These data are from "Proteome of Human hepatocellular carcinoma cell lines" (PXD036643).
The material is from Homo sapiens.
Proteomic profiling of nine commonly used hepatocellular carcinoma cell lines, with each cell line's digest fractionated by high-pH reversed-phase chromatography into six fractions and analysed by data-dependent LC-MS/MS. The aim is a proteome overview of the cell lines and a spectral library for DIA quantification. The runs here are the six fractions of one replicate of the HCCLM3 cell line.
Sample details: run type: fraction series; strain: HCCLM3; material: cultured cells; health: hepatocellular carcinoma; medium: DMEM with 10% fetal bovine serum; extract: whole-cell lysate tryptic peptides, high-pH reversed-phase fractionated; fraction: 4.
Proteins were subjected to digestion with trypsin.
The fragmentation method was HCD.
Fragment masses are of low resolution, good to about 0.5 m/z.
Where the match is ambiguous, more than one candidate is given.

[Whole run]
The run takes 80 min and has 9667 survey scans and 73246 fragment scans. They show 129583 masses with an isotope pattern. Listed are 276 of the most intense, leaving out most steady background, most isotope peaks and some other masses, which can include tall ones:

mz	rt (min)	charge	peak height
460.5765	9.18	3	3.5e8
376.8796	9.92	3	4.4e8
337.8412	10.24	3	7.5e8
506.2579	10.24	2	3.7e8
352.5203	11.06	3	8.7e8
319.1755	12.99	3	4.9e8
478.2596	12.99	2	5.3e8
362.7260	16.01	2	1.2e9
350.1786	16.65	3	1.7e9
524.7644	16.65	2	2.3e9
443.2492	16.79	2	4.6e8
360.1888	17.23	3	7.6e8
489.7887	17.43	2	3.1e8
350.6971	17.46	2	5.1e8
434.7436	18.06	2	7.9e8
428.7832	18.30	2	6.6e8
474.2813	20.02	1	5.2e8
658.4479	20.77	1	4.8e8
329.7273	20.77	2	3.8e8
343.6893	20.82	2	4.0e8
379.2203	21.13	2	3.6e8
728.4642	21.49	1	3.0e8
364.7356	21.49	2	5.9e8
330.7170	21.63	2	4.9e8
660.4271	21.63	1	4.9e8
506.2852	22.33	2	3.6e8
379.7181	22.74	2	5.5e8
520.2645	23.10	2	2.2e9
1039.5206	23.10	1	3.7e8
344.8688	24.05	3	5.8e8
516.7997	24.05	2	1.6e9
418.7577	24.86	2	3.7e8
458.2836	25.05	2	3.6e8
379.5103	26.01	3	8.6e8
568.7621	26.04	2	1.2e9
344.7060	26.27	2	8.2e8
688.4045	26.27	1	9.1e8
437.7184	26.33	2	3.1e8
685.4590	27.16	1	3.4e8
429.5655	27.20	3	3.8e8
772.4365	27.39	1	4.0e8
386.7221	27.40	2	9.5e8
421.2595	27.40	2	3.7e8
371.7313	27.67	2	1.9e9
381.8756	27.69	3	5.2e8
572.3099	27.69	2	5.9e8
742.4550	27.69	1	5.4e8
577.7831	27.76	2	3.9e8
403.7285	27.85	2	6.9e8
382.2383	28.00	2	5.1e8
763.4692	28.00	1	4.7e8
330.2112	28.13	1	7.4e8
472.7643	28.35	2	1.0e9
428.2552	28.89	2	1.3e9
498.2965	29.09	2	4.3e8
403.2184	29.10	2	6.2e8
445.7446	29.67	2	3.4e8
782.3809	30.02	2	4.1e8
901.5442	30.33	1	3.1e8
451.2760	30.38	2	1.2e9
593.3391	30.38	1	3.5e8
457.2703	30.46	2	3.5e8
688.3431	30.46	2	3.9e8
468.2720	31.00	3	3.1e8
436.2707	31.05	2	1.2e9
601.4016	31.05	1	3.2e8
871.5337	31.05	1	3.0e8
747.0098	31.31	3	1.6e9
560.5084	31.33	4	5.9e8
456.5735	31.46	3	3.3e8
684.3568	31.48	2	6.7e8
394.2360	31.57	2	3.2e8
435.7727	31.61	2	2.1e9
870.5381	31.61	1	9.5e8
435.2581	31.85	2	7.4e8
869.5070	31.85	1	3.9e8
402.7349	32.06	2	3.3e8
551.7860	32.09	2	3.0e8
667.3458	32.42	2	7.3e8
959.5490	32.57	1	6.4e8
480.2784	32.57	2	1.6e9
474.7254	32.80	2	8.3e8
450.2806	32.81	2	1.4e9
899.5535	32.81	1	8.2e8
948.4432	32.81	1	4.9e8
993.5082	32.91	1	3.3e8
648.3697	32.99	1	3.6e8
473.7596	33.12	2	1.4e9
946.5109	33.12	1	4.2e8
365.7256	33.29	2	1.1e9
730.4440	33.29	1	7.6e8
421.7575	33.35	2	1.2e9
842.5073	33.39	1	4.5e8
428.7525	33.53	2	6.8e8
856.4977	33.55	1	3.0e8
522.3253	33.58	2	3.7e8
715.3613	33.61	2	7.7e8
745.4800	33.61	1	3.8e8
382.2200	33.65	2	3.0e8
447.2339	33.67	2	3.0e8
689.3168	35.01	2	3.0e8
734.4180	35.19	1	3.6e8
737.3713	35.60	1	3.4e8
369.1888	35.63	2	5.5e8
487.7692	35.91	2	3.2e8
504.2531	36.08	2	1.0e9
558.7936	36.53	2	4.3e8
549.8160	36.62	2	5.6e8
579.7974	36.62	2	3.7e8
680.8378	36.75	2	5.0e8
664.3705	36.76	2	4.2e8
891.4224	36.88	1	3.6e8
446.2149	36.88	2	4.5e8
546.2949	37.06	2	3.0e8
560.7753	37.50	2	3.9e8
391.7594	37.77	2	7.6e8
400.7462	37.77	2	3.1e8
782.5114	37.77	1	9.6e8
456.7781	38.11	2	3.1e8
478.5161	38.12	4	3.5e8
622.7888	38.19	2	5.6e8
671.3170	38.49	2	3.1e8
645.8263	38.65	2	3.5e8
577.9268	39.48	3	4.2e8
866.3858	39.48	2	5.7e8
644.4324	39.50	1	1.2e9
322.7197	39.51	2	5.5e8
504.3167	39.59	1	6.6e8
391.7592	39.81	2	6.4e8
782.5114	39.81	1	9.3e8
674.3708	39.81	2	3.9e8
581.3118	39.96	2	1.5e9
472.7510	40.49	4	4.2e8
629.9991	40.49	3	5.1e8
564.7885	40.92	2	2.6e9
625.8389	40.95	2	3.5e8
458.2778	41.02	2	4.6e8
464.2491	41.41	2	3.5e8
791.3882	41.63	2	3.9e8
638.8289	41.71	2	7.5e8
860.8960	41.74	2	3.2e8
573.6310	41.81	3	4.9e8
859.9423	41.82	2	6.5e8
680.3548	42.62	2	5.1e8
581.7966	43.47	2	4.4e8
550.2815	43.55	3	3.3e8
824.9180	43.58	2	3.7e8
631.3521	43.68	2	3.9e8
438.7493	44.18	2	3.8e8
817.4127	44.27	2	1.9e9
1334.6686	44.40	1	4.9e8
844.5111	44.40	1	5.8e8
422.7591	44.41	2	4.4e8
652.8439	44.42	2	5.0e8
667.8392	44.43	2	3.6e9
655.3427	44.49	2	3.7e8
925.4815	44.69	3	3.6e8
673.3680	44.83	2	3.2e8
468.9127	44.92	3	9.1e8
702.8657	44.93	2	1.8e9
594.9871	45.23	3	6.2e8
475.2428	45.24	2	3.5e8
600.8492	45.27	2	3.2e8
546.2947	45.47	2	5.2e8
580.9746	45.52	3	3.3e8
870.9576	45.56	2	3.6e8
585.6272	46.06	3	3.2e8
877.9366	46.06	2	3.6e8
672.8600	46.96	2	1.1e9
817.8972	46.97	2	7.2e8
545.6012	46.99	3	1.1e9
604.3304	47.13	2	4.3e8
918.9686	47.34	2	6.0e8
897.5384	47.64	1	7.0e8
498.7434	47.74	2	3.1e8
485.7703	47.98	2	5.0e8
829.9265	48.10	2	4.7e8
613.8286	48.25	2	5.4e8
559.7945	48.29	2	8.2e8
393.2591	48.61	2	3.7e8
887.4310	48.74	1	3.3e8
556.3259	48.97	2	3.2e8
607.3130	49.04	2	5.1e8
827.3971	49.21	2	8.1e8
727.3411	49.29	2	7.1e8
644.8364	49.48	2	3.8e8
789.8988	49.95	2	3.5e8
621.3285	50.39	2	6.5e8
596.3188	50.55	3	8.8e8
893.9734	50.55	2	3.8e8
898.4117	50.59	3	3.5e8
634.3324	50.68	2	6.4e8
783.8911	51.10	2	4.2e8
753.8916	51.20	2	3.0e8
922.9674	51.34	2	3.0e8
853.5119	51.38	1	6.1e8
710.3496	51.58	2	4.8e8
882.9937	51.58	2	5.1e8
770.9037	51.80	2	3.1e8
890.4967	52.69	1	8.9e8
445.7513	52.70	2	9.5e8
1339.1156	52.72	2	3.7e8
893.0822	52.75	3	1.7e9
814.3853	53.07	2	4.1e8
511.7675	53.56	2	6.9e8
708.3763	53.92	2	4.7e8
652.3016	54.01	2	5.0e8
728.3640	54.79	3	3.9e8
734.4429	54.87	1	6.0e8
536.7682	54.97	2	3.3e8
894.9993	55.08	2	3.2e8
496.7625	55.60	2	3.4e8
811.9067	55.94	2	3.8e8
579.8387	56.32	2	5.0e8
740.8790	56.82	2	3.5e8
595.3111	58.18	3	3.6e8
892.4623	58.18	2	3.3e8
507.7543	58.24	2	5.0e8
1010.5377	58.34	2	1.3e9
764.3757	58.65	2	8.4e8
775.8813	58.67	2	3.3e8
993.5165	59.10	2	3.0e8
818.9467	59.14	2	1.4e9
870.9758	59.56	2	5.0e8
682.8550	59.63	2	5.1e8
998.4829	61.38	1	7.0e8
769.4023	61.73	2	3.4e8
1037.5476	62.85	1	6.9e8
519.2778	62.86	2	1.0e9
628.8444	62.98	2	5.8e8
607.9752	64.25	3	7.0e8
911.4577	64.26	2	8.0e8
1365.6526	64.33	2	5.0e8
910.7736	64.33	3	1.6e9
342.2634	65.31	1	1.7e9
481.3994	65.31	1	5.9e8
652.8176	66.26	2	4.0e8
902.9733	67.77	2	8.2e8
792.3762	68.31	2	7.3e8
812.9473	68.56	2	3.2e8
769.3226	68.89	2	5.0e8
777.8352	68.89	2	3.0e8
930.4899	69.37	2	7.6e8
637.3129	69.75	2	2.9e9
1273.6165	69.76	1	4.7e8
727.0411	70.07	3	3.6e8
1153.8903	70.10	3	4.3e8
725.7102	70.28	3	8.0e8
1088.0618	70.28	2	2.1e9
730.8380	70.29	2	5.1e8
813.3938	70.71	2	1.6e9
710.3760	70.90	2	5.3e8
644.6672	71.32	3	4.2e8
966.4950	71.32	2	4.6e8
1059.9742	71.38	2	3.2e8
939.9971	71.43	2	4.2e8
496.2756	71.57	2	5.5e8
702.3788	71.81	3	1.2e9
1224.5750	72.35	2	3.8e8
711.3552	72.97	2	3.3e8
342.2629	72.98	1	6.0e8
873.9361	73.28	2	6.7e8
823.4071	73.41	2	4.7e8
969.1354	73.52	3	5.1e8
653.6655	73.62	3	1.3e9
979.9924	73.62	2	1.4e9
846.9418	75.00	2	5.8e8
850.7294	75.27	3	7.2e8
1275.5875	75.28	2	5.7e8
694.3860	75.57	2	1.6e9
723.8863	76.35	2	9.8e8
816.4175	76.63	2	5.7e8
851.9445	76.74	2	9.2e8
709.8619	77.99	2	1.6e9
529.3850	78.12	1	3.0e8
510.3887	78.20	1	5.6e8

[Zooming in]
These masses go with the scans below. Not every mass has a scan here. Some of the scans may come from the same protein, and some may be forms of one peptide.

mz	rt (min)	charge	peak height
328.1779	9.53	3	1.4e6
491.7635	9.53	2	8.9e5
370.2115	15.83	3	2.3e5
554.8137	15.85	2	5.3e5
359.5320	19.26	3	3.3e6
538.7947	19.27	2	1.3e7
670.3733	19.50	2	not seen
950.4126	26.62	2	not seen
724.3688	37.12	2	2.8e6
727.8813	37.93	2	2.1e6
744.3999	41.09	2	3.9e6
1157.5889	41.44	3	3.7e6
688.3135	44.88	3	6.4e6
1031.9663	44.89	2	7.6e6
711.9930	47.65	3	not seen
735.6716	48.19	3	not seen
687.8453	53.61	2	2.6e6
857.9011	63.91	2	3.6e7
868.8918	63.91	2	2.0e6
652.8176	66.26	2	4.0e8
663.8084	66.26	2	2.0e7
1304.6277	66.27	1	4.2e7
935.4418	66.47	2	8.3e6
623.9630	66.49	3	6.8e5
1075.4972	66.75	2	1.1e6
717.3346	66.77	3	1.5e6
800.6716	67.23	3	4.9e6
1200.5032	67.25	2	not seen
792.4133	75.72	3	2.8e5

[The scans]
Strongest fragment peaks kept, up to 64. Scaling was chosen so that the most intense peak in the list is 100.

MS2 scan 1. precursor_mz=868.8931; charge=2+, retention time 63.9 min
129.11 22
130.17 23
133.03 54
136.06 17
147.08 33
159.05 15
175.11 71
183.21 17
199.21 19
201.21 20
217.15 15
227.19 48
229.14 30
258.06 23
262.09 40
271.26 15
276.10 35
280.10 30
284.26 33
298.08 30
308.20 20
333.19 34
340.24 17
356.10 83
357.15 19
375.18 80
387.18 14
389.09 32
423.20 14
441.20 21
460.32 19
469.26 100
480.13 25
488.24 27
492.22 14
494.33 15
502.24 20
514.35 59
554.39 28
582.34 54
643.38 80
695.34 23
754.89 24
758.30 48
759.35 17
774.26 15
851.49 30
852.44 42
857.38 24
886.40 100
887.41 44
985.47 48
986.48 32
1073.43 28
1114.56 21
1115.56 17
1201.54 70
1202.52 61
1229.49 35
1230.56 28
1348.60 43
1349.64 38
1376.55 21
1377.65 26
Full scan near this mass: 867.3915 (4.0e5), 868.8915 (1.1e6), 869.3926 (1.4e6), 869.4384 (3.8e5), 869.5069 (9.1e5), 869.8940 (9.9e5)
Assigned peaks: y1 +K = 147.08 | y2 +E[Cation:Na] = 298.08 | y4 +FG = 502.24 | y8 = 886.40 | y9 +V = 985.47 | y10 +E = 1114.56 | y11 +S = 1201.54 | y12 +F = 1348.60 | y13^2 +C[Carbamidomethyl] = 754.89 | b2 +ID = 229.14 | b3 +C[Carbamidomethyl] = 389.09 | y1-H2O = 129.11 | y2-H2O = 280.10 | a2 = 201.21 | y8+i = 887.41 | y9+i = 986.48 | y10+i = 1115.56 | y11+i = 1202.52 | y12+i = 1349.64
First choice: IDC[Carbamidomethyl]FSEVPTSVFGEK and a sodium ion in place of a proton (+21.982 Da), position not fixed by the fragments
How sure: very likely

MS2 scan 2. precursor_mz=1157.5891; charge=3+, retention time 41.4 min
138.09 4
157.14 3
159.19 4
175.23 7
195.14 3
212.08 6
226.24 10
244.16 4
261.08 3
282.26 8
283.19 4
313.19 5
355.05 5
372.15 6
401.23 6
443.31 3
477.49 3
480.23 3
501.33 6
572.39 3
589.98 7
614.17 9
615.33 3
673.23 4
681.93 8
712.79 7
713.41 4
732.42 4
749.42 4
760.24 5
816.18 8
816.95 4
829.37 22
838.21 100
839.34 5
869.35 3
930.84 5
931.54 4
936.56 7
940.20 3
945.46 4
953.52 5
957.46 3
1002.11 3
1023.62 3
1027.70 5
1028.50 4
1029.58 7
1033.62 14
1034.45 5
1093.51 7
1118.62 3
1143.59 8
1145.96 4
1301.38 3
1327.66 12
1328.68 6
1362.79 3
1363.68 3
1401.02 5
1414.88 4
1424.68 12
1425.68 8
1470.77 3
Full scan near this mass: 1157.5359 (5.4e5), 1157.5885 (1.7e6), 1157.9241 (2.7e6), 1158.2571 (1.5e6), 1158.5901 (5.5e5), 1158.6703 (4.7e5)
Assigned peaks: y1 +R = 175.23 | y3 +PE = 401.23 | y5 +GR = 614.17 | y8 +PLE = 953.52 | y10^2 +PK = 589.98 | y12 +PS = 1362.79 | y12^2 = 681.93 | y15^2 +PNT = 838.21 | y29^3 = 1033.62 | b2 +WG = 244.16 | b3 +Q = 372.15 | y1-H2O = 157.14 | y8-NH3 = 936.56 | b2-H2O = 226.24 | b3-NH3 = 355.05 | b10-H2O = 1029.58 | y5+i = 615.33 | y12+i = 1363.68
First choice: WGQPPSPTPVPRPPDADPNTPSPKPLEGRPER as its M+1 isotope
How sure: very likely

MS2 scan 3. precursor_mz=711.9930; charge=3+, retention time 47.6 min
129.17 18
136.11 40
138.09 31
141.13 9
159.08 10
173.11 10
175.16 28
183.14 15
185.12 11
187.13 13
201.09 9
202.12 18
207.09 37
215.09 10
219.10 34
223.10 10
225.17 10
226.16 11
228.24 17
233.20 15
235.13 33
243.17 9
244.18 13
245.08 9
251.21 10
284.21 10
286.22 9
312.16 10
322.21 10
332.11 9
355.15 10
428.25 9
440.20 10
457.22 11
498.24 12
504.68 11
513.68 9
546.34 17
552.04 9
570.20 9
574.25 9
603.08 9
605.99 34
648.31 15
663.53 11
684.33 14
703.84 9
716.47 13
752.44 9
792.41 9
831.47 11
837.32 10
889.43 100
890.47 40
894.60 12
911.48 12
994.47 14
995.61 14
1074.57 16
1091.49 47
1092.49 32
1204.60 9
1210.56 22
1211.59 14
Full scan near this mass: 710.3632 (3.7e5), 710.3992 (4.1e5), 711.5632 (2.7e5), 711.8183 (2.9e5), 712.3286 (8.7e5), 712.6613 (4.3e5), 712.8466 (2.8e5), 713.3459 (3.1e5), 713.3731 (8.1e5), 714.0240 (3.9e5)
Assigned peaks: y1 +R = 175.16 | y5 = 574.25 | y7 +SM = 792.41 | y8 +P = 889.43 | y9^2 +H = 513.68 | y11 +PS = 1210.56 | y11^2 = 605.99 | y12^2 +D = 663.53 | y15^2 +MSE = 837.32 | b2 +AY = 235.13 | a2 = 207.09 | imm(Y) = 136.11 | y8+i = 890.47 | y11+i = 1211.59
First choice: AYLNMSEDPSHPSMALNTR
How sure: near certain

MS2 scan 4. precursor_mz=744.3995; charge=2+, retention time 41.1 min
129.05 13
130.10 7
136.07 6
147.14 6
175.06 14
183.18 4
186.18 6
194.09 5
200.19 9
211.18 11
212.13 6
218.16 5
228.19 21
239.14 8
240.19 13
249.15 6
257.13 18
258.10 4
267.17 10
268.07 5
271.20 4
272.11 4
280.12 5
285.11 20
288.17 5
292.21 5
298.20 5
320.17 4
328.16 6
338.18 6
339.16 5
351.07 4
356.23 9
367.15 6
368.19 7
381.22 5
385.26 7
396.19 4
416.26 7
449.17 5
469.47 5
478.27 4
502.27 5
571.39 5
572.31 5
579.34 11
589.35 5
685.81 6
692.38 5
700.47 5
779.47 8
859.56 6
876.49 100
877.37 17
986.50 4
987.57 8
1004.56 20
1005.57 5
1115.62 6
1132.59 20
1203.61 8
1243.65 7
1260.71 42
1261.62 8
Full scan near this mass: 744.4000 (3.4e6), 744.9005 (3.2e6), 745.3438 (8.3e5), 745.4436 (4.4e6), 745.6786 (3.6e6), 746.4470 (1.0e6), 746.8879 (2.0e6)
Assigned peaks: y1 +R = 175.06 | y2 +I = 288.17 | y3 +Q = 416.26 | y4 +Y = 579.34 | y6 +SL = 779.47 | y7 +P = 876.49 | y8 +Q = 1004.56 | y9 +Q = 1132.59 | y10 +A = 1203.61 | y11 +G = 1260.71 | b2 +VQ = 228.19 | b3 +G = 285.11 | b4 +A = 356.23 | y2-NH3 = 271.20 | y7-NH3 = 859.56 | y8-H2O = 986.50 | y8-NH3 = 987.57 | y9-NH3 = 1115.62 | y11-NH3 = 1243.65 | b2-NH3 = 211.18 | b3-H2O = 267.17 | b4-H2O = 338.18 | a2 = 200.19 | a3 = 257.13 | a4 = 328.16 | imm(Y) = 136.07 | y7+i = 877.37 | y8+i = 1005.57 | y11+i = 1261.62
First choice: VQGAQQPSLYQIR
How sure: near certain

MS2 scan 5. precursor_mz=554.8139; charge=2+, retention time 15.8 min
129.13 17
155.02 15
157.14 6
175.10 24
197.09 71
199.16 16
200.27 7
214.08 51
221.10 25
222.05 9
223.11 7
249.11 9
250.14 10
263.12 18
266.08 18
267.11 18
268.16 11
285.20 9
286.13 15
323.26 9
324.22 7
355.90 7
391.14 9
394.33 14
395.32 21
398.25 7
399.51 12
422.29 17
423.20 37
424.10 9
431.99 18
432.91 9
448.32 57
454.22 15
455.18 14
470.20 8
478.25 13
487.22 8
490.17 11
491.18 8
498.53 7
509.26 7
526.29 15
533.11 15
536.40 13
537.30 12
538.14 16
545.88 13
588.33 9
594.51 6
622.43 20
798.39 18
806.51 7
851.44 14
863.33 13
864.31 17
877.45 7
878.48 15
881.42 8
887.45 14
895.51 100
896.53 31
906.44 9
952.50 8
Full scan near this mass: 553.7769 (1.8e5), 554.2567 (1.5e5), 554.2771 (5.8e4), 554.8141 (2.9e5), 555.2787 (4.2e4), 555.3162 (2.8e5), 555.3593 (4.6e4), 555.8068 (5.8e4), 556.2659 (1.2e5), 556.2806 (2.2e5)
Assigned peaks: y1 +R = 175.10 | y4 +PSQ = 487.22 | y5 +T = 588.33 | y7 +PL = 798.39 | y8 +P = 895.51 | y8^2 = 448.32 | y9^2 +R = 526.29 | b2 +GR = 214.08 | b6 = 622.43 | b8 +PS = 806.51 | y1-H2O = 157.14 | y2-H2O = 285.20 | y4-NH3 = 470.20 | y8-H2O = 877.45 | y8-NH3 = 878.48 | b2-NH3 = 197.09 | b4-NH3 = 391.14 | precursor-H2O^2 = 545.88 | y8+i = 896.53
First choice: GRPPLTPSQR
How sure: near certain

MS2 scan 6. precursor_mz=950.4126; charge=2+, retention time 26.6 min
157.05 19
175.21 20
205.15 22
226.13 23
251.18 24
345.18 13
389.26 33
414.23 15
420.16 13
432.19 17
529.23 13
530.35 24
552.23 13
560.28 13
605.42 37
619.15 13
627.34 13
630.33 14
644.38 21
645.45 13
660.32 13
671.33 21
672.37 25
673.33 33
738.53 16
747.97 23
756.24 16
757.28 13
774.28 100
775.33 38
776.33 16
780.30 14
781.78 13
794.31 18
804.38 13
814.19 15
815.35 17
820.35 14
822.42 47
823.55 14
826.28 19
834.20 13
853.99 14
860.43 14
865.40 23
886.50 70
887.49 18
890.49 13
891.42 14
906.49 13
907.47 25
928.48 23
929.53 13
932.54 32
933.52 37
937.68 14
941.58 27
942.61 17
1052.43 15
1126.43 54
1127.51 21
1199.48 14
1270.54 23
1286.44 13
Assigned peaks: y1 +R = 175.21 | y5 = 630.33 | y7 +GS = 774.28 | y9 +YD = 1052.43 | y10 +F = 1199.48 | y11 +S = 1286.44 | b3 +TMR = 389.26 | b9 = 1126.43 | b11 +GS = 1270.54 | y1-H2O = 157.05 | a2 = 205.15 | a6 = 673.33 | a7 = 820.35 | y7-H2O or y13^2 = 756.24 | precursor-H2O^2 = 941.58 | y7+i = 775.33 | b9+i = 1127.51
First choice: TMRPQSFYDGSHSC[Carbamidomethyl]AR
How sure: near certain

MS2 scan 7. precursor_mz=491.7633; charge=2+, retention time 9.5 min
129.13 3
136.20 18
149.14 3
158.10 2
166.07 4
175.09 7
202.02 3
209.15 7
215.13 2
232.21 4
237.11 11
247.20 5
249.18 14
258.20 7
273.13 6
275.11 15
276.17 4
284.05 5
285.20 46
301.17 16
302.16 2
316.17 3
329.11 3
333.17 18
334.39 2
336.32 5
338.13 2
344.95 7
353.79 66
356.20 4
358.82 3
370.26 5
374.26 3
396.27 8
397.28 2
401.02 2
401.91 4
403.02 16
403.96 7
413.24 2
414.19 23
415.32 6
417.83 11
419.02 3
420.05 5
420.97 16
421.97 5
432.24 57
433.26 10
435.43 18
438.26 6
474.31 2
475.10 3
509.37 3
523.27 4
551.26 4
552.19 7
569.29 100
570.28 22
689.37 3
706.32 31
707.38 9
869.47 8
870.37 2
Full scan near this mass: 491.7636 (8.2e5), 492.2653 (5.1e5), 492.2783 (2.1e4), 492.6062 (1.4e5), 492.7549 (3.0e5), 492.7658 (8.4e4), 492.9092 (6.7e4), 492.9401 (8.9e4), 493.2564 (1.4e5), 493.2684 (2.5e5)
Assigned peaks: y1 +R = 175.09 | y2 +G = 232.21 | y3 +T = 333.17 | y4 +V = 432.24 | y5 +H = 569.29 | y5^2 = 285.20 | y6 +H = 706.32 | y6^2 = 353.79 | y7 +Y = 869.47 | y7^2 = 435.43 | b3 +IYH = 414.19 | y1-NH3 = 158.10 | y2-NH3 = 215.13 | y3-NH3 = 316.17 | y6-NH3 = 689.37 | b3-H2O = 396.27 | a2 = 249.18 | a4 = 523.27 | imm(Y) = 136.20 | b3-H2O+i = 397.28 | b3+i = 415.32 | y4+i = 433.26 | y5+i = 570.28 | y6+i = 707.38 | y7+i = 870.37
First choice: IYHHVTGR
How sure: near certain

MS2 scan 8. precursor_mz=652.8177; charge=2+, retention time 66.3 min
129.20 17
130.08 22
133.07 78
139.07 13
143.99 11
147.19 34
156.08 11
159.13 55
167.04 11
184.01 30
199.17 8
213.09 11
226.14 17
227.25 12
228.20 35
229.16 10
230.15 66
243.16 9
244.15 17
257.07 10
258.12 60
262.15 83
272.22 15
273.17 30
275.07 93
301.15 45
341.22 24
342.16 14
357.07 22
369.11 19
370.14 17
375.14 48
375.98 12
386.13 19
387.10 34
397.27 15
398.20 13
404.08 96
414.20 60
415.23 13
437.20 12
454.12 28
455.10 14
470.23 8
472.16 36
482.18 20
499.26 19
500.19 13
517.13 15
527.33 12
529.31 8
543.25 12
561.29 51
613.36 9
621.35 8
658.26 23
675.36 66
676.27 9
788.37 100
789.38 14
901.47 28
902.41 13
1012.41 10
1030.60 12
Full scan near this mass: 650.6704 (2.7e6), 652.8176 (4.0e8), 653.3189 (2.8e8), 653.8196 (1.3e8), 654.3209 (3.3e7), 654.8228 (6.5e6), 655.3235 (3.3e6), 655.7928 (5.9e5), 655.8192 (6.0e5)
Assigned peaks: y1 +K = 147.19 | y2 +D = 262.15 | y3 +L = 375.14 | y4 +W = 561.29 | y5 +N = 675.36 | y6 +I = 788.37 | y7 +I = 901.47 | y8 +E = 1030.60 | b2 +C[Carbamidomethyl]N = 275.07 | b3 +E = 404.08 | b4 +I = 517.13 | y1-NH3 = 130.08 | y2-H2O = 244.15 | y4-H2O = 543.25 | b2-H2O = 257.07 | b2-NH3 = 258.12 | b3-H2O = 386.13 | b3-NH3 = 387.10 | b4-H2O = 499.26 | a1 = 133.07 | imm(W) = 159.13 | y3+i = 375.98 | y5+i = 676.27 | y6+i = 789.38 | y7+i = 902.41
First choice: C[Carbamidomethyl]NEIINWLDK
How sure: near certain

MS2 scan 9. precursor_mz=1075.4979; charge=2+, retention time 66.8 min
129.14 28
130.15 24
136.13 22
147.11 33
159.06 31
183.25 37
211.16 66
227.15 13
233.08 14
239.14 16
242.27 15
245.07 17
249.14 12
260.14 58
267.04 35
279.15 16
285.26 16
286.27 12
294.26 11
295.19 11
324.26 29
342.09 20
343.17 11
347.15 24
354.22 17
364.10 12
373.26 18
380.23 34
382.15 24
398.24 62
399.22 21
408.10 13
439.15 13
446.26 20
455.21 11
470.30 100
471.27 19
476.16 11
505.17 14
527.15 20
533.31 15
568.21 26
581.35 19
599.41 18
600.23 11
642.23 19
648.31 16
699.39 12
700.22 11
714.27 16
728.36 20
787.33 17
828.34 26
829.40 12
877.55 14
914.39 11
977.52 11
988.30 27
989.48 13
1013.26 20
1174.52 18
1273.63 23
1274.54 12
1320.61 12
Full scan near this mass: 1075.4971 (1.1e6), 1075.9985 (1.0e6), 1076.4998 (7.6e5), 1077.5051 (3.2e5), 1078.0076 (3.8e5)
Assigned peaks: y1 +K = 147.11 | y2 +L = 260.14 | y3 +L = 373.26 | y4 +P = 470.30 | y5 +E = 599.41 | y6 +D = 714.27 | y7 +Y = 877.55 | b3 +LFH = 398.24 | b4 +E = 527.15 | b5 +D = 642.23 | b6 +G = 699.39 | b7 +E = 828.34 | b8 +C[Carbamidomethyl] = 988.30 | b9 +W = 1174.52 | b10 +V = 1273.63 | y1-H2O = 129.14 | y5-H2O = 581.35 | b3-H2O = 380.23 | a2 = 233.08 | imm(Y) = 136.13 | imm(W) = 159.06 | b3+i = 399.22 | y4+i = 471.27 | b7+i = 829.40 | b8+i = 989.48 | b10+i = 1274.54
First choice: LFHEDGEC[Carbamidomethyl]WVYDEPLLK
How sure: near certain

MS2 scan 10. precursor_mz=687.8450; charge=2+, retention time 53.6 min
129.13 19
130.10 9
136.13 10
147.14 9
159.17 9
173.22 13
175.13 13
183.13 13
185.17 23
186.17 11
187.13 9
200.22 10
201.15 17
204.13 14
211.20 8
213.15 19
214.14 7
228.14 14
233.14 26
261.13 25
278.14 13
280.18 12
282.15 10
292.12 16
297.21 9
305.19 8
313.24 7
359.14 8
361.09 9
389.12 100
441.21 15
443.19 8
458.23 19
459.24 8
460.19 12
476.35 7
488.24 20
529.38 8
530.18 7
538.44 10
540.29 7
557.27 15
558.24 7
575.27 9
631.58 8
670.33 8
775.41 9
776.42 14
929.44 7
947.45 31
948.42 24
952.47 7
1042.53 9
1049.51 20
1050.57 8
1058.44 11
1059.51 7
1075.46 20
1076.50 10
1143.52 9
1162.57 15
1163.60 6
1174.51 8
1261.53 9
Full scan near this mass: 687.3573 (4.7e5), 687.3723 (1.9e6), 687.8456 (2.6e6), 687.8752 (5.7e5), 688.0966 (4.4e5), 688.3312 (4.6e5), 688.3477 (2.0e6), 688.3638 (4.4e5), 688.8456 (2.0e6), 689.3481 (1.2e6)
Assigned peaks: y1 +K = 147.14 | y2 +G = 204.13 | y3 +T = 305.19 | y9 = 947.45 | y10 +Q = 1075.46 | y10^2 = 538.44 | y11 +V = 1174.51 | y12 +S = 1261.53 | y12^2 = 631.58 | b2 +LS = 201.15 | y1-H2O = 129.13 | y9-H2O = 929.44 | y10-NH3 = 1058.44 | y10-H2O^2 = 529.38 | b2-H2O = 183.13 | b3-H2O = 282.15 | a2 = 173.22 | y9+i = 948.42 | y10-NH3+i = 1059.51 | y10+i = 1076.50
First choice: LSVQGEVSTFTGK and a sodium ion in place of a proton (+21.982 Da), position not fixed by the fragments
How sure: very likely

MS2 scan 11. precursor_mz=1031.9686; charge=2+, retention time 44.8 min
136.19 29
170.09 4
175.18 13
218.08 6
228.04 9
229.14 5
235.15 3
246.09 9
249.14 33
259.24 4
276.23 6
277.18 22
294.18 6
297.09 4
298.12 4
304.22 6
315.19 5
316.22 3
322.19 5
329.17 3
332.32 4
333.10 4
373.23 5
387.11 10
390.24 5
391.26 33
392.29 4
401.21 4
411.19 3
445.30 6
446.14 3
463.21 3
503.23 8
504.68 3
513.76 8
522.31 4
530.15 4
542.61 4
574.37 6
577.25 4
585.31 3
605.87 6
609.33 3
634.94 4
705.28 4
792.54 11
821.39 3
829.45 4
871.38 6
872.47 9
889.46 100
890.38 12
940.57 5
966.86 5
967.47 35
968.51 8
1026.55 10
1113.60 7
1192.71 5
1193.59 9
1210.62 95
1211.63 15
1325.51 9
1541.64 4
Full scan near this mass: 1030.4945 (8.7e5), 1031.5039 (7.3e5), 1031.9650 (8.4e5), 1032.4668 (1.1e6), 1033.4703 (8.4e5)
Against scan 3, this peptide measures about 71.03 Da lighter. Recurring here: scan 3's y1, y5, y7, y8, y9^2, y11 and y11^2.
Assigned peaks: y1 +R = 175.18 | y2 +T = 276.23 | y3 +N = 390.24 | y4 +L = 503.23 | y5 +A = 574.37 | y6 +M = 705.28 | y7 +S = 792.54 | y8 +P = 889.46 | y9 +H = 1026.55 | y9^2 = 513.76 | y10 +S = 1113.60 | y11 +P = 1210.62 | y11^2 = 605.87 | y12 +D = 1325.51 | y14 +SE = 1541.64 | b2 +YL = 277.18 | b3 +N = 391.26 | b4 +M = 522.31 | b5 +S = 609.33 | y8-NH3 = 872.47 | y11-H2O = 1192.71 | y11-NH3 = 1193.59 | a2 = 249.14 | b3+i = 392.29 | y8+i = 890.38 | y11+i = 1211.63
First choice: YLNMSEDPSHPSMALNTR
How sure: near certain

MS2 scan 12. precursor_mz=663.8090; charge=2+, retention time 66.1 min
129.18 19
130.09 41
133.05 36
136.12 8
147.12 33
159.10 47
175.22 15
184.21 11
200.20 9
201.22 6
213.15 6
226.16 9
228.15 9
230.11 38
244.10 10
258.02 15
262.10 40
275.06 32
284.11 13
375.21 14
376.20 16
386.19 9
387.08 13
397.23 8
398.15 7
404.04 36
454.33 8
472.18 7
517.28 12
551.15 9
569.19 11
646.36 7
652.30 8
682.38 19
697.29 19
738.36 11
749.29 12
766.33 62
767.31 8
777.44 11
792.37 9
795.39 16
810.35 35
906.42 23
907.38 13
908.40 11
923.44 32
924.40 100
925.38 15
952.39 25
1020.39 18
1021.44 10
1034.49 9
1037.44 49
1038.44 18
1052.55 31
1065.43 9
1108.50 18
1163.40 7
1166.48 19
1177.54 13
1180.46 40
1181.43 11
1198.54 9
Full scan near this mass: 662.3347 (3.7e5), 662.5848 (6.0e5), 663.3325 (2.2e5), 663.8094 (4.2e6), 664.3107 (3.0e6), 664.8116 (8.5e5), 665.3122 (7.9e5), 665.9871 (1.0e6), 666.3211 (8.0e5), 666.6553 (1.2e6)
Assigned peaks: nothing assigned
First choice: not identified

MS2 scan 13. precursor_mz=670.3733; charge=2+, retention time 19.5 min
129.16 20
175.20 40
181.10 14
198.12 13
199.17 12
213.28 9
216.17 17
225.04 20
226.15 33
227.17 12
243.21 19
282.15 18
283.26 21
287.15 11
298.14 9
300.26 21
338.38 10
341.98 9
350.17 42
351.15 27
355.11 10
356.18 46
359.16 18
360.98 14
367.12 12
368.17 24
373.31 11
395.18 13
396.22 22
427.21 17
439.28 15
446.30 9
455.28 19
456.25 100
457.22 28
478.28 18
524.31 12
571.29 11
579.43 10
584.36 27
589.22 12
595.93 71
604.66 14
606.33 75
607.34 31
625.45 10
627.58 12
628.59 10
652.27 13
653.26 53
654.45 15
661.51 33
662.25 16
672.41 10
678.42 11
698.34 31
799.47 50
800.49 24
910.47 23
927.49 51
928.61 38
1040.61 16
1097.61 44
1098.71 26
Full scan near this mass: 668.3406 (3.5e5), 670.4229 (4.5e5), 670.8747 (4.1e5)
Assigned peaks: y1 +R = 175.20 | y3 +AL = 359.16 | y4 +P = 456.25 | y5 +K = 584.36 | y6 +N = 698.34 | y6^2 = 350.17 | y7 +T = 799.47 | y8 +Q = 927.49 | y9 +I = 1040.61 | y10 +G = 1097.61 | y11^2 +N = 606.33 | b2 +QN = 243.21 | y4-NH3 = 439.28 | y8-NH3 = 910.47 | b2-H2O = 225.04 | b2-NH3 = 226.15 | b3-H2O = 282.15 | b4-H2O = 395.18 | b4-NH3 = 396.22 | b5-NH3 = 524.31 | precursor-H2O^2 = 661.51 | y4+i = 457.22 | y7+i = 800.49 | y8+i = 928.61 | y10+i = 1098.71
First choice: QNGIQTNKPALR
How sure: near certain

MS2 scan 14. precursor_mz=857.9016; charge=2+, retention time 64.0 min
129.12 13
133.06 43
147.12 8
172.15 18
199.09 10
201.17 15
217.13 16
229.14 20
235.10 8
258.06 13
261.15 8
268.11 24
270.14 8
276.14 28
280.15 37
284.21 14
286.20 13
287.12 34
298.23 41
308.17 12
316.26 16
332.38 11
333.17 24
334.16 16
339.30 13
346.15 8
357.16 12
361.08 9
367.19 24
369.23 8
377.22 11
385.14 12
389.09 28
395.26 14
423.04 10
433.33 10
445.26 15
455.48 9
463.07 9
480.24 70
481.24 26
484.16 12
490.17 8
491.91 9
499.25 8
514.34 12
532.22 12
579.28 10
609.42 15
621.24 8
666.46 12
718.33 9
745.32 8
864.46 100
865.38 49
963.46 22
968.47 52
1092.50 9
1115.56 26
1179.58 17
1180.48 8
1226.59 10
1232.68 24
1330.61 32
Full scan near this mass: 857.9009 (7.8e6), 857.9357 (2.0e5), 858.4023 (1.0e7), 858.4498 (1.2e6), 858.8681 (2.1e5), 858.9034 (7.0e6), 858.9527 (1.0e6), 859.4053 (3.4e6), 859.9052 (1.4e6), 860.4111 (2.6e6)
Compared with scan 1, the neutral mass is about 21.98 Da lighter. The peaks in common include scan 1's b2, b3 and y1. Shifted by that mass: that scan's y2 to 276.14, y4 to 480.24, y8 to 864.46, y9 to 963.46, y10 to 1092.50.
Assigned peaks: y1 +K = 147.12 | y2 +E = 276.14 | y3 +G = 333.17 | y4 +F = 480.24 | y5 +V = 579.28 | y6 +S = 666.46 | y8 +PT = 864.46 | y9 +V = 963.46 | y10 +E = 1092.50 | y11 +S = 1179.58 | b2 +ID = 229.14 | b3 +C[Carbamidomethyl] = 389.09 | y1-H2O = 129.12 | a2 = 201.17 | a3 = 361.08 | y4+i = 481.24 | y8+i = 865.38 | y11+i = 1180.48
First choice: IDC[Carbamidomethyl]FSEVPTSVFGEK
How sure: near certain

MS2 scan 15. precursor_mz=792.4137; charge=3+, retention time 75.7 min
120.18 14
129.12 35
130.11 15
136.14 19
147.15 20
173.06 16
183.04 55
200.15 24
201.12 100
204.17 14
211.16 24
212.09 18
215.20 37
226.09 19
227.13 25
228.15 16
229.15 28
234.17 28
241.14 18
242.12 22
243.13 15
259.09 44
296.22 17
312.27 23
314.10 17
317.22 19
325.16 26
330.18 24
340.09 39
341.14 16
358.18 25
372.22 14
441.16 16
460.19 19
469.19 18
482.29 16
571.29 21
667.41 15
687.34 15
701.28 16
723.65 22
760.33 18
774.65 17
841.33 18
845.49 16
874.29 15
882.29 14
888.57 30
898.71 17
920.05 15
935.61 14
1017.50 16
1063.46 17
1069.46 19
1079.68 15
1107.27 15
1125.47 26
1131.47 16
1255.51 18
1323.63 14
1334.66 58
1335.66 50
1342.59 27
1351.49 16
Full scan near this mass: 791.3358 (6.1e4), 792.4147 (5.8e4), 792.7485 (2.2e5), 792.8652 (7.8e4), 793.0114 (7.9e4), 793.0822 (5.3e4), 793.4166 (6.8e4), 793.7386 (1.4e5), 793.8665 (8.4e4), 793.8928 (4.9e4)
Assigned peaks: y1 +K = 147.15 | y2 +G = 204.17 | y3 +L = 317.22 | y12 = 1334.66 | y16^2 = 888.57 | b2 +EV = 229.15 | b3 +E = 358.18 | b6 +EIS = 687.34 | y1-H2O = 129.12 | b2-H2O = 211.16 | b3-H2O = 340.09 | b4-H2O = 469.19 | a2 = 201.12 | a3 = 330.18 | y12+i = 1335.66
First choice: EVEEISLLQPQVEESVLNLGK with a sodium ion in place of a proton (+21.982 Da) (unlocalised)
How sure: toss-up

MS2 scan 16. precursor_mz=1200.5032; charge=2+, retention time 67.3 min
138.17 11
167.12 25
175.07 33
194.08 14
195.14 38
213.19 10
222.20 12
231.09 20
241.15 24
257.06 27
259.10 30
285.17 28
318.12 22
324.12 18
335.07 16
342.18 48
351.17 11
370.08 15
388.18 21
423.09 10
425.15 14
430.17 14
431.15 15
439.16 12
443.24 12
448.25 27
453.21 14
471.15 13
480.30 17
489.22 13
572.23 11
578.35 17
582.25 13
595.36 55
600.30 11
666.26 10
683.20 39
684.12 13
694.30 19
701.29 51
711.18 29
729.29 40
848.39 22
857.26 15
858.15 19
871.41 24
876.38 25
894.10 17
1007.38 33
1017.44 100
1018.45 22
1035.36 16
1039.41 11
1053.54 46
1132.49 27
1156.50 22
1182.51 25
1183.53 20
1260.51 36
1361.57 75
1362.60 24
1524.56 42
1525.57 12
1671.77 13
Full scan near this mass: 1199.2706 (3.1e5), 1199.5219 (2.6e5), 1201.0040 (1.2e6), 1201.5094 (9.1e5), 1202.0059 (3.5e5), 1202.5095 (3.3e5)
Assigned peaks: y1 +R = 175.07 | y2 +C[Carbamidomethyl] = 335.07 | y3 +L = 448.25 | y4 +F = 595.36 | y5 +V = 694.30 | y7 +C[Carbamidomethyl]Y = 1017.44 | y8 +D = 1132.49 | y9 +Q = 1260.51 | y10 +T = 1361.57 | y11 +Y = 1524.56 | y12 +F = 1671.77 | y15^2 +FGH = 1007.38 | b2 +EE = 259.10 | b3 +E = 388.18 | b6 +FGH = 729.29 | b7 +F = 876.38 | b8 +Y = 1039.41 | y2-NH3 = 318.12 | y3-H2O = 430.17 | y3-NH3 = 431.15 | y4-NH3 = 578.35 | b2-H2O = 241.15 | b3-H2O = 370.08 | b6-H2O = 711.18 | a2 = 231.09 | a6 = 701.29 | a7 = 848.39 | y7+i = 1018.45 | y10+i = 1362.60
First choice: EEEFGHFYTQDC[Carbamidomethyl]YVFLC[Carbamidomethyl]R
How sure: near certain

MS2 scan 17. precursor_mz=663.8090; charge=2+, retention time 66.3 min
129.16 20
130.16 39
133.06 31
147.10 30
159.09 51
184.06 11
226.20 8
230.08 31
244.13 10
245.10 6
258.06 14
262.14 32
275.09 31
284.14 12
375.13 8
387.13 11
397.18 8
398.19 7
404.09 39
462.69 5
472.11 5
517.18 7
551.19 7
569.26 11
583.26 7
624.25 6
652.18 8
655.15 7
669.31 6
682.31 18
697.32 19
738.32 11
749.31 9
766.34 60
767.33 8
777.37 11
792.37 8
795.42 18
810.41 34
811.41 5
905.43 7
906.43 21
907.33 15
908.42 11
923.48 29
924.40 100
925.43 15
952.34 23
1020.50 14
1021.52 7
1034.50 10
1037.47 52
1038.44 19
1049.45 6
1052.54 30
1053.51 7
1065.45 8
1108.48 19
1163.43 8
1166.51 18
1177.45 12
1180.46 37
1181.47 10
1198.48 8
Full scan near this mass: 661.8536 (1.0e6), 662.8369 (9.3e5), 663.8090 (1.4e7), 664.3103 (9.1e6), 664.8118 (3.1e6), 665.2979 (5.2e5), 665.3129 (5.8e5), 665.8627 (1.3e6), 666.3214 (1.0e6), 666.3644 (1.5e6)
Assigned peaks: nothing assigned
First choice: unassigned

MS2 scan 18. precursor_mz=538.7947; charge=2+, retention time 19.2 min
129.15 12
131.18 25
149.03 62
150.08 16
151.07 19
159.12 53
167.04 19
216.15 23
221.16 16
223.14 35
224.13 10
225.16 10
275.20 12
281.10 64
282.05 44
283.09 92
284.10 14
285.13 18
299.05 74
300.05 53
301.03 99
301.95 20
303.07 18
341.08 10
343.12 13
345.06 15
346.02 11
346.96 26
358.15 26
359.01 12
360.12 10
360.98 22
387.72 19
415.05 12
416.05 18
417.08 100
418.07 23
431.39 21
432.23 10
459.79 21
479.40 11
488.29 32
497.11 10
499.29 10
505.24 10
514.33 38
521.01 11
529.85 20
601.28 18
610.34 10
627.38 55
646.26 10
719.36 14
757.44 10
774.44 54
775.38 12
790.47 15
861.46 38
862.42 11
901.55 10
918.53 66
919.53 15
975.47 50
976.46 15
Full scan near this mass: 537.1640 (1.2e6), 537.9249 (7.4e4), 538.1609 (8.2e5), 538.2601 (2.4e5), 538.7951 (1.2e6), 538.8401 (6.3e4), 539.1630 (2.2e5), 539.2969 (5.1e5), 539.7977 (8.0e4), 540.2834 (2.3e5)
Assigned peaks: y3 +PNK = 358.15 | y4 +R = 514.33 | y5 +I = 627.38 | y6 +F = 774.44 | y6^2 = 387.72 | y7 +S = 861.46 | y7^2 = 431.39 | y8 +G = 918.53 | y8^2 = 459.79 | y9 +G = 975.47 | y9^2 = 488.29 | b2 +TG = 159.12 | b3 +G = 216.15 | b4 +S = 303.07 | b7 +FIR = 719.36 | y1-H2O = 129.15 | y5-NH3 = 610.34 | y6-NH3 = 757.44 | b4-H2O = 285.13 | a4 = 275.20 | precursor-H2O^2 = 529.85 | y6+i = 775.38 | y7+i = 862.42 | y8+i = 919.53 | y9+i = 976.46
First choice: TGGSFIRPNK
How sure: near certain

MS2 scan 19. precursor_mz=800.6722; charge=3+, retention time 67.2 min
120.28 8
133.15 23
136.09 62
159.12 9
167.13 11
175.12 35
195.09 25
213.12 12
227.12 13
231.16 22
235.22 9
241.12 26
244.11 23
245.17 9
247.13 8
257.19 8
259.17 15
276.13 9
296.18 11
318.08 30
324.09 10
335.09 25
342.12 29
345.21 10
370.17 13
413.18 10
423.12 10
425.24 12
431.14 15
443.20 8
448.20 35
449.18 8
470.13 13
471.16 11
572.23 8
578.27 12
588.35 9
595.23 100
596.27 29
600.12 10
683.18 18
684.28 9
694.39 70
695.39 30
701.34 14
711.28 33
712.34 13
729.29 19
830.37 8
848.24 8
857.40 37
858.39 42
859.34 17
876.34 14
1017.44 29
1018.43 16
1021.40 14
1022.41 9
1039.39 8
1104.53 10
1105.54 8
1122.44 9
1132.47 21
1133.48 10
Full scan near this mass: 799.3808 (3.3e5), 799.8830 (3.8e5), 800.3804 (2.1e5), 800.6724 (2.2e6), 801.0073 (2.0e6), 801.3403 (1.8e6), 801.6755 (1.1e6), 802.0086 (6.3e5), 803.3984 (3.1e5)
The same neutral mass as scan 16, in a different charge state and at about the same time. The peaks in common include scan 16's b8, y1, y2, y3, y4, y5, y7 and y8.
Assigned peaks: y1 +R = 175.12 | y2 +C[Carbamidomethyl] = 335.09 | y3 +L = 448.20 | y4 +F = 595.23 | y5 +V = 694.39 | y6 +Y = 857.40 | y7 +C[Carbamidomethyl] = 1017.44 | y8 +D = 1132.47 | b6 = 729.29 | b7 +F = 876.34 | b8 +Y = 1039.39 | y2-NH3 = 318.08 | y3-NH3 = 431.14 | y4-NH3 = 578.27 | b2-H2O = 241.12 | b3-H2O = 370.17 | b6-H2O = 711.28 | b7-H2O = 858.39 | b8-H2O = 1021.40 | b9-H2O = 1122.44 | b17-H2O^2 = 1104.53 | a2 = 231.16 | a7 = 848.24 | imm(Y) = 136.09 | y3+i = 449.18 | y4+i = 596.27 | y5+i = 695.39 | b6-H2O+i = 712.34 | b7-H2O+i = 859.34 | y7+i = 1018.43 | b8-H2O+i = 1022.41 | y8+i = 1133.48
First choice: EEEFGHFYTQDC[Carbamidomethyl]YVFLC[Carbamidomethyl]R
How sure: near certain

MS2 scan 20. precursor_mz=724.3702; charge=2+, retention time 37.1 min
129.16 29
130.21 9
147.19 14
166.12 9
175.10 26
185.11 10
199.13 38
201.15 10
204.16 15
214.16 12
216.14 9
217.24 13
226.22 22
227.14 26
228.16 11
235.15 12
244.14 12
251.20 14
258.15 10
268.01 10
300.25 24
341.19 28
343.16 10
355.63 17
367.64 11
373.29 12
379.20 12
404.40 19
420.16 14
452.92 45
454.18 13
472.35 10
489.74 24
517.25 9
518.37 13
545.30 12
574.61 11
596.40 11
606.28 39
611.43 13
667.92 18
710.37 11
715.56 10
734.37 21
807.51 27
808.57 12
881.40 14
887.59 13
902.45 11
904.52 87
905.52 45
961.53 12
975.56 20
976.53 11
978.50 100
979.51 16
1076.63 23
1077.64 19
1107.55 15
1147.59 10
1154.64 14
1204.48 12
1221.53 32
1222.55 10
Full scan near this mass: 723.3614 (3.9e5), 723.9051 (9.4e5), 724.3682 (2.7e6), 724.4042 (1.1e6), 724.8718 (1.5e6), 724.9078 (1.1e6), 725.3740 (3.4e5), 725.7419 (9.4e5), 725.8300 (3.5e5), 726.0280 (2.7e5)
Assigned peaks: y1 +R = 175.10 | y3 +MN = 420.16 | y5 +GE = 606.28 | y6 +K = 734.37 | y6^2 = 367.64 | y7 +F = 881.40 | y8 +P = 978.50 | y8^2 = 489.74 | y9 +E = 1107.55 | y10 +N = 1221.53 | y10^2 = 611.43 | y11^2 +L = 667.92 | b2 +IL = 227.14 | b3 +N = 341.19 | a2 = 199.13 | precursor-H2O^2 = 715.56 | y8+i = 979.51 | y10+i = 1222.55
First choice: ILNEPFKGEMNR
How sure: near certain

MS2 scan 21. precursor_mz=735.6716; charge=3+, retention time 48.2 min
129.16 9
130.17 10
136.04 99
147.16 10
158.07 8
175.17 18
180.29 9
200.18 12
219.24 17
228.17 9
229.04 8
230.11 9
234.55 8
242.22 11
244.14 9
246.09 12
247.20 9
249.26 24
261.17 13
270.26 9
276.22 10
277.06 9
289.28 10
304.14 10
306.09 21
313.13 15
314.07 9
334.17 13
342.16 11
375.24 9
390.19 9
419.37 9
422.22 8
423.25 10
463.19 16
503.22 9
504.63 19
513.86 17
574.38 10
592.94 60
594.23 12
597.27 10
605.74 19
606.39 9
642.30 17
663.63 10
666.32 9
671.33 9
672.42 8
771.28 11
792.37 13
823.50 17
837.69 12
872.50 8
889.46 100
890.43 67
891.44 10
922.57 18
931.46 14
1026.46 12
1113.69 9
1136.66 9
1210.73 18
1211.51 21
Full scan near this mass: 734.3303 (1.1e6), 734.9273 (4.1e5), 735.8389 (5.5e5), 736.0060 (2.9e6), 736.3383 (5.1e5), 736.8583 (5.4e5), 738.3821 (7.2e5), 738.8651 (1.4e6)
Compared with scan 3, the neutral mass is about 71.04 Da heavier. Recurring here: scan 3's y1, y5, y7, y8, y9^2, y11, y11^2 and y12^2. Shifted by that mass: scan 3's b2 to 306.09 (b3 here).
Assigned peaks: y1 +R = 175.17 | y2 +T = 276.22 | y3 +N = 390.19 | y4 +L = 503.22 | y5 +A = 574.38 | y7 +SM = 792.37 | y8 +P = 889.46 | y9 +H = 1026.46 | y9^2 = 513.86 | y11 +PS = 1210.73 | y11^2 = 605.74 | y12^2 +D = 663.63 | y14^2 +SE = 771.28 | b3 +AAY = 306.09 | y1-NH3 = 158.07 | imm(Y) = 136.04 | y8+i = 890.43
First choice: AAYLNMSEDPSHPSMALNTR
How sure: near certain

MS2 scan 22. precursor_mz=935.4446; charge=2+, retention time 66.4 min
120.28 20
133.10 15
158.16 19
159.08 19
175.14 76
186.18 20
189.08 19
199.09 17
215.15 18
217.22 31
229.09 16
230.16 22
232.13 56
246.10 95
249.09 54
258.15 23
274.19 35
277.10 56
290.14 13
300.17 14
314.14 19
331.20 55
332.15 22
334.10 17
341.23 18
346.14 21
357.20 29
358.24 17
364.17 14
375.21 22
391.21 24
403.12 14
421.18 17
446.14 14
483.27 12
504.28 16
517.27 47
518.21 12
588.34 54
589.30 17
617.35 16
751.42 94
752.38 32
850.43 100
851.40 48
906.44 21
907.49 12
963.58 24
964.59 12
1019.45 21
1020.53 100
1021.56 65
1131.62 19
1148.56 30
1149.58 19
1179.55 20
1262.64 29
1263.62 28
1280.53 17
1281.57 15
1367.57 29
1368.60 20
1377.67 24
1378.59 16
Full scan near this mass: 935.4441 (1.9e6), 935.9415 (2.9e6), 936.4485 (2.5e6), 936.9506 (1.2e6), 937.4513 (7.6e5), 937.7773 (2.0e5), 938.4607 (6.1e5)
Assigned peaks: y1 +R = 175.14 | y2 +G = 232.13 | y3 +V = 331.20 | y4 +W = 517.27 | y5 +A = 588.34 | y6 +Y = 751.42 | y7 +V = 850.43 | y8 +I = 963.58 | y9 +G = 1020.53 | y10 +Q = 1148.56 | y11 +N = 1262.64 | y12 +D = 1377.67 | b2 +FE = 277.10 | b3 +S = 364.17 | y1-NH3 = 158.16 | y2-NH3 = 215.15 | y3-NH3 = 314.14 | y10-NH3 = 1131.62 | b3-H2O = 346.14 | a2 = 249.09 | imm(W) = 159.08 | y4+i = 518.21 | y5+i = 589.30 | y6+i = 752.38 | y7+i = 851.40 | y8+i = 964.59 | y9+i = 1021.56 | y10+i = 1149.58 | y11+i = 1263.62 | y12+i = 1378.59
First choice: FESEDNQGIVYAWVGR
How sure: very likely

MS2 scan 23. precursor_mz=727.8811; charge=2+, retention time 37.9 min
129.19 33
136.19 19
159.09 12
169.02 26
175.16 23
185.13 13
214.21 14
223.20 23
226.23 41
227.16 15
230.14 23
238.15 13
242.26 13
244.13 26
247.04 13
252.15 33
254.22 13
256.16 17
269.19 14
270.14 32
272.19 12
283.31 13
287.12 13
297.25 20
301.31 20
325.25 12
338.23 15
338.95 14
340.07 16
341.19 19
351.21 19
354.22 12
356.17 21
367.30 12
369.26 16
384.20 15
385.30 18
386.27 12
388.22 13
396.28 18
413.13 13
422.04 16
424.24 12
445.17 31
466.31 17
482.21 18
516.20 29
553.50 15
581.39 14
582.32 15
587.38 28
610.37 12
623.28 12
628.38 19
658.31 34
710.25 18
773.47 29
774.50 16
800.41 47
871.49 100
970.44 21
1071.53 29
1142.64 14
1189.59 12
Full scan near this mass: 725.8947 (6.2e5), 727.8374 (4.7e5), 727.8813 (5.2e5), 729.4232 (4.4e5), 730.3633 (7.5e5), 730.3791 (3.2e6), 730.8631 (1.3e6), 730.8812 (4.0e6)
Assigned peaks: y2 +PK = 244.13 | y3 +G = 301.31 | y4 +S = 388.22 | y5 +G = 445.17 | y6 +A = 516.20 | y7 +A = 587.38 | y8 +A = 658.31 | y10 +AA = 800.41 | y11 +A = 871.49 | y12 +V = 970.44 | y13 +T = 1071.53 | y14 +A = 1142.64 | b5 = 384.20 | y2-H2O = 226.23 | b2 or y1-H2O = 129.19
First choice: GASPATVAAAAAAGSGPK
How sure: near certain

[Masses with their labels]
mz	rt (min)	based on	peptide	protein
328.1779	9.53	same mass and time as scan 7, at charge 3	IYHHVTGR	DERA
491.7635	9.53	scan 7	IYHHVTGR	DERA
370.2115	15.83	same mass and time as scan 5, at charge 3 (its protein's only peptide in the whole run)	GRPPLTPSQR	KMT2B (rests on one peptide)
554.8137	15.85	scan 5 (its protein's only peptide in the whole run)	GRPPLTPSQR	KMT2B (rests on one peptide)
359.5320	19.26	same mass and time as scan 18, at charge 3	TGGSFIRPNK	TBCE
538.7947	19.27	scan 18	TGGSFIRPNK	TBCE
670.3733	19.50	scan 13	QNGIQTNKPALR	STX5
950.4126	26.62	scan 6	TMRPQSFYDGSHSC[Carbamidomethyl]AR	MTAP
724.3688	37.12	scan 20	ILNEPFKGEMNR	CHD4
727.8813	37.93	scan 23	GASPATVAAAAAAGSGPK	FLII
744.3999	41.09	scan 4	VQGAQQPSLYQIR	FLII
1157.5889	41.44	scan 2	WGQPPSPTPVPRPPDADPNTPSPKPLEGRPER as its M+1 isotope	CHD4
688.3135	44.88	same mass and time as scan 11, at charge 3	YLNMSEDPSHPSMALNTR	CHD4
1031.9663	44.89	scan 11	YLNMSEDPSHPSMALNTR	CHD4
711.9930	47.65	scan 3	AYLNMSEDPSHPSMALNTR	CHD4
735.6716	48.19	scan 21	AAYLNMSEDPSHPSMALNTR	CHD4
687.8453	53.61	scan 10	LSVQGEVSTFTGK plus a sodium ion in place of a proton (+21.982 Da), site not determined	MLEC
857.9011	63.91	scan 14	IDC[Carbamidomethyl]FSEVPTSVFGEK	NOP56
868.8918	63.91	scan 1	IDC[Carbamidomethyl]FSEVPTSVFGEK with a sodium ion in place of a proton (+21.982 Da); the site is not settled	NOP56
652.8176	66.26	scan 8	C[Carbamidomethyl]NEIINWLDK	HSPA8
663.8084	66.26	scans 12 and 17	not assigned	-
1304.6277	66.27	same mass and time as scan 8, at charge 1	C[Carbamidomethyl]NEIINWLDK	HSPA8
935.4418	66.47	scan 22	FESEDNQGIVYAWVGR	FLII
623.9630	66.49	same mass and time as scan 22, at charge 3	FESEDNQGIVYAWVGR	FLII
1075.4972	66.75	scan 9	LFHEDGEC[Carbamidomethyl]WVYDEPLLK	OSBPL9
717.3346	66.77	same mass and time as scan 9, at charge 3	LFHEDGEC[Carbamidomethyl]WVYDEPLLK	OSBPL9
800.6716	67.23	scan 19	EEEFGHFYTQDC[Carbamidomethyl]YVFLC[Carbamidomethyl]R	FLII
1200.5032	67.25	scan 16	EEEFGHFYTQDC[Carbamidomethyl]YVFLC[Carbamidomethyl]R	FLII
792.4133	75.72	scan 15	EVEEISLLQPQVEESVLNLGK + a sodium ion in place of a proton (+21.982 Da) (site open) (only a guess)	NOP56, if the peptide is right

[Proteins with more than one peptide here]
- Scans 2, 3, 11, 20 and 21: 5 peptides of Chromodomain-helicase-DNA-binding protein 4 (CHD4, Q14839). These scans cover residues 510-541, 1760-1771 and 1802-1821 of its 1912 residues.
- Scans 4, 16, 19, 22 and 23: 4 peptides of Protein flightless-1 homolog (FLII, Q13045). These scans cover residues 404-421, 922-939, 1048-1060 and 1092-1107 of its 1269 residues.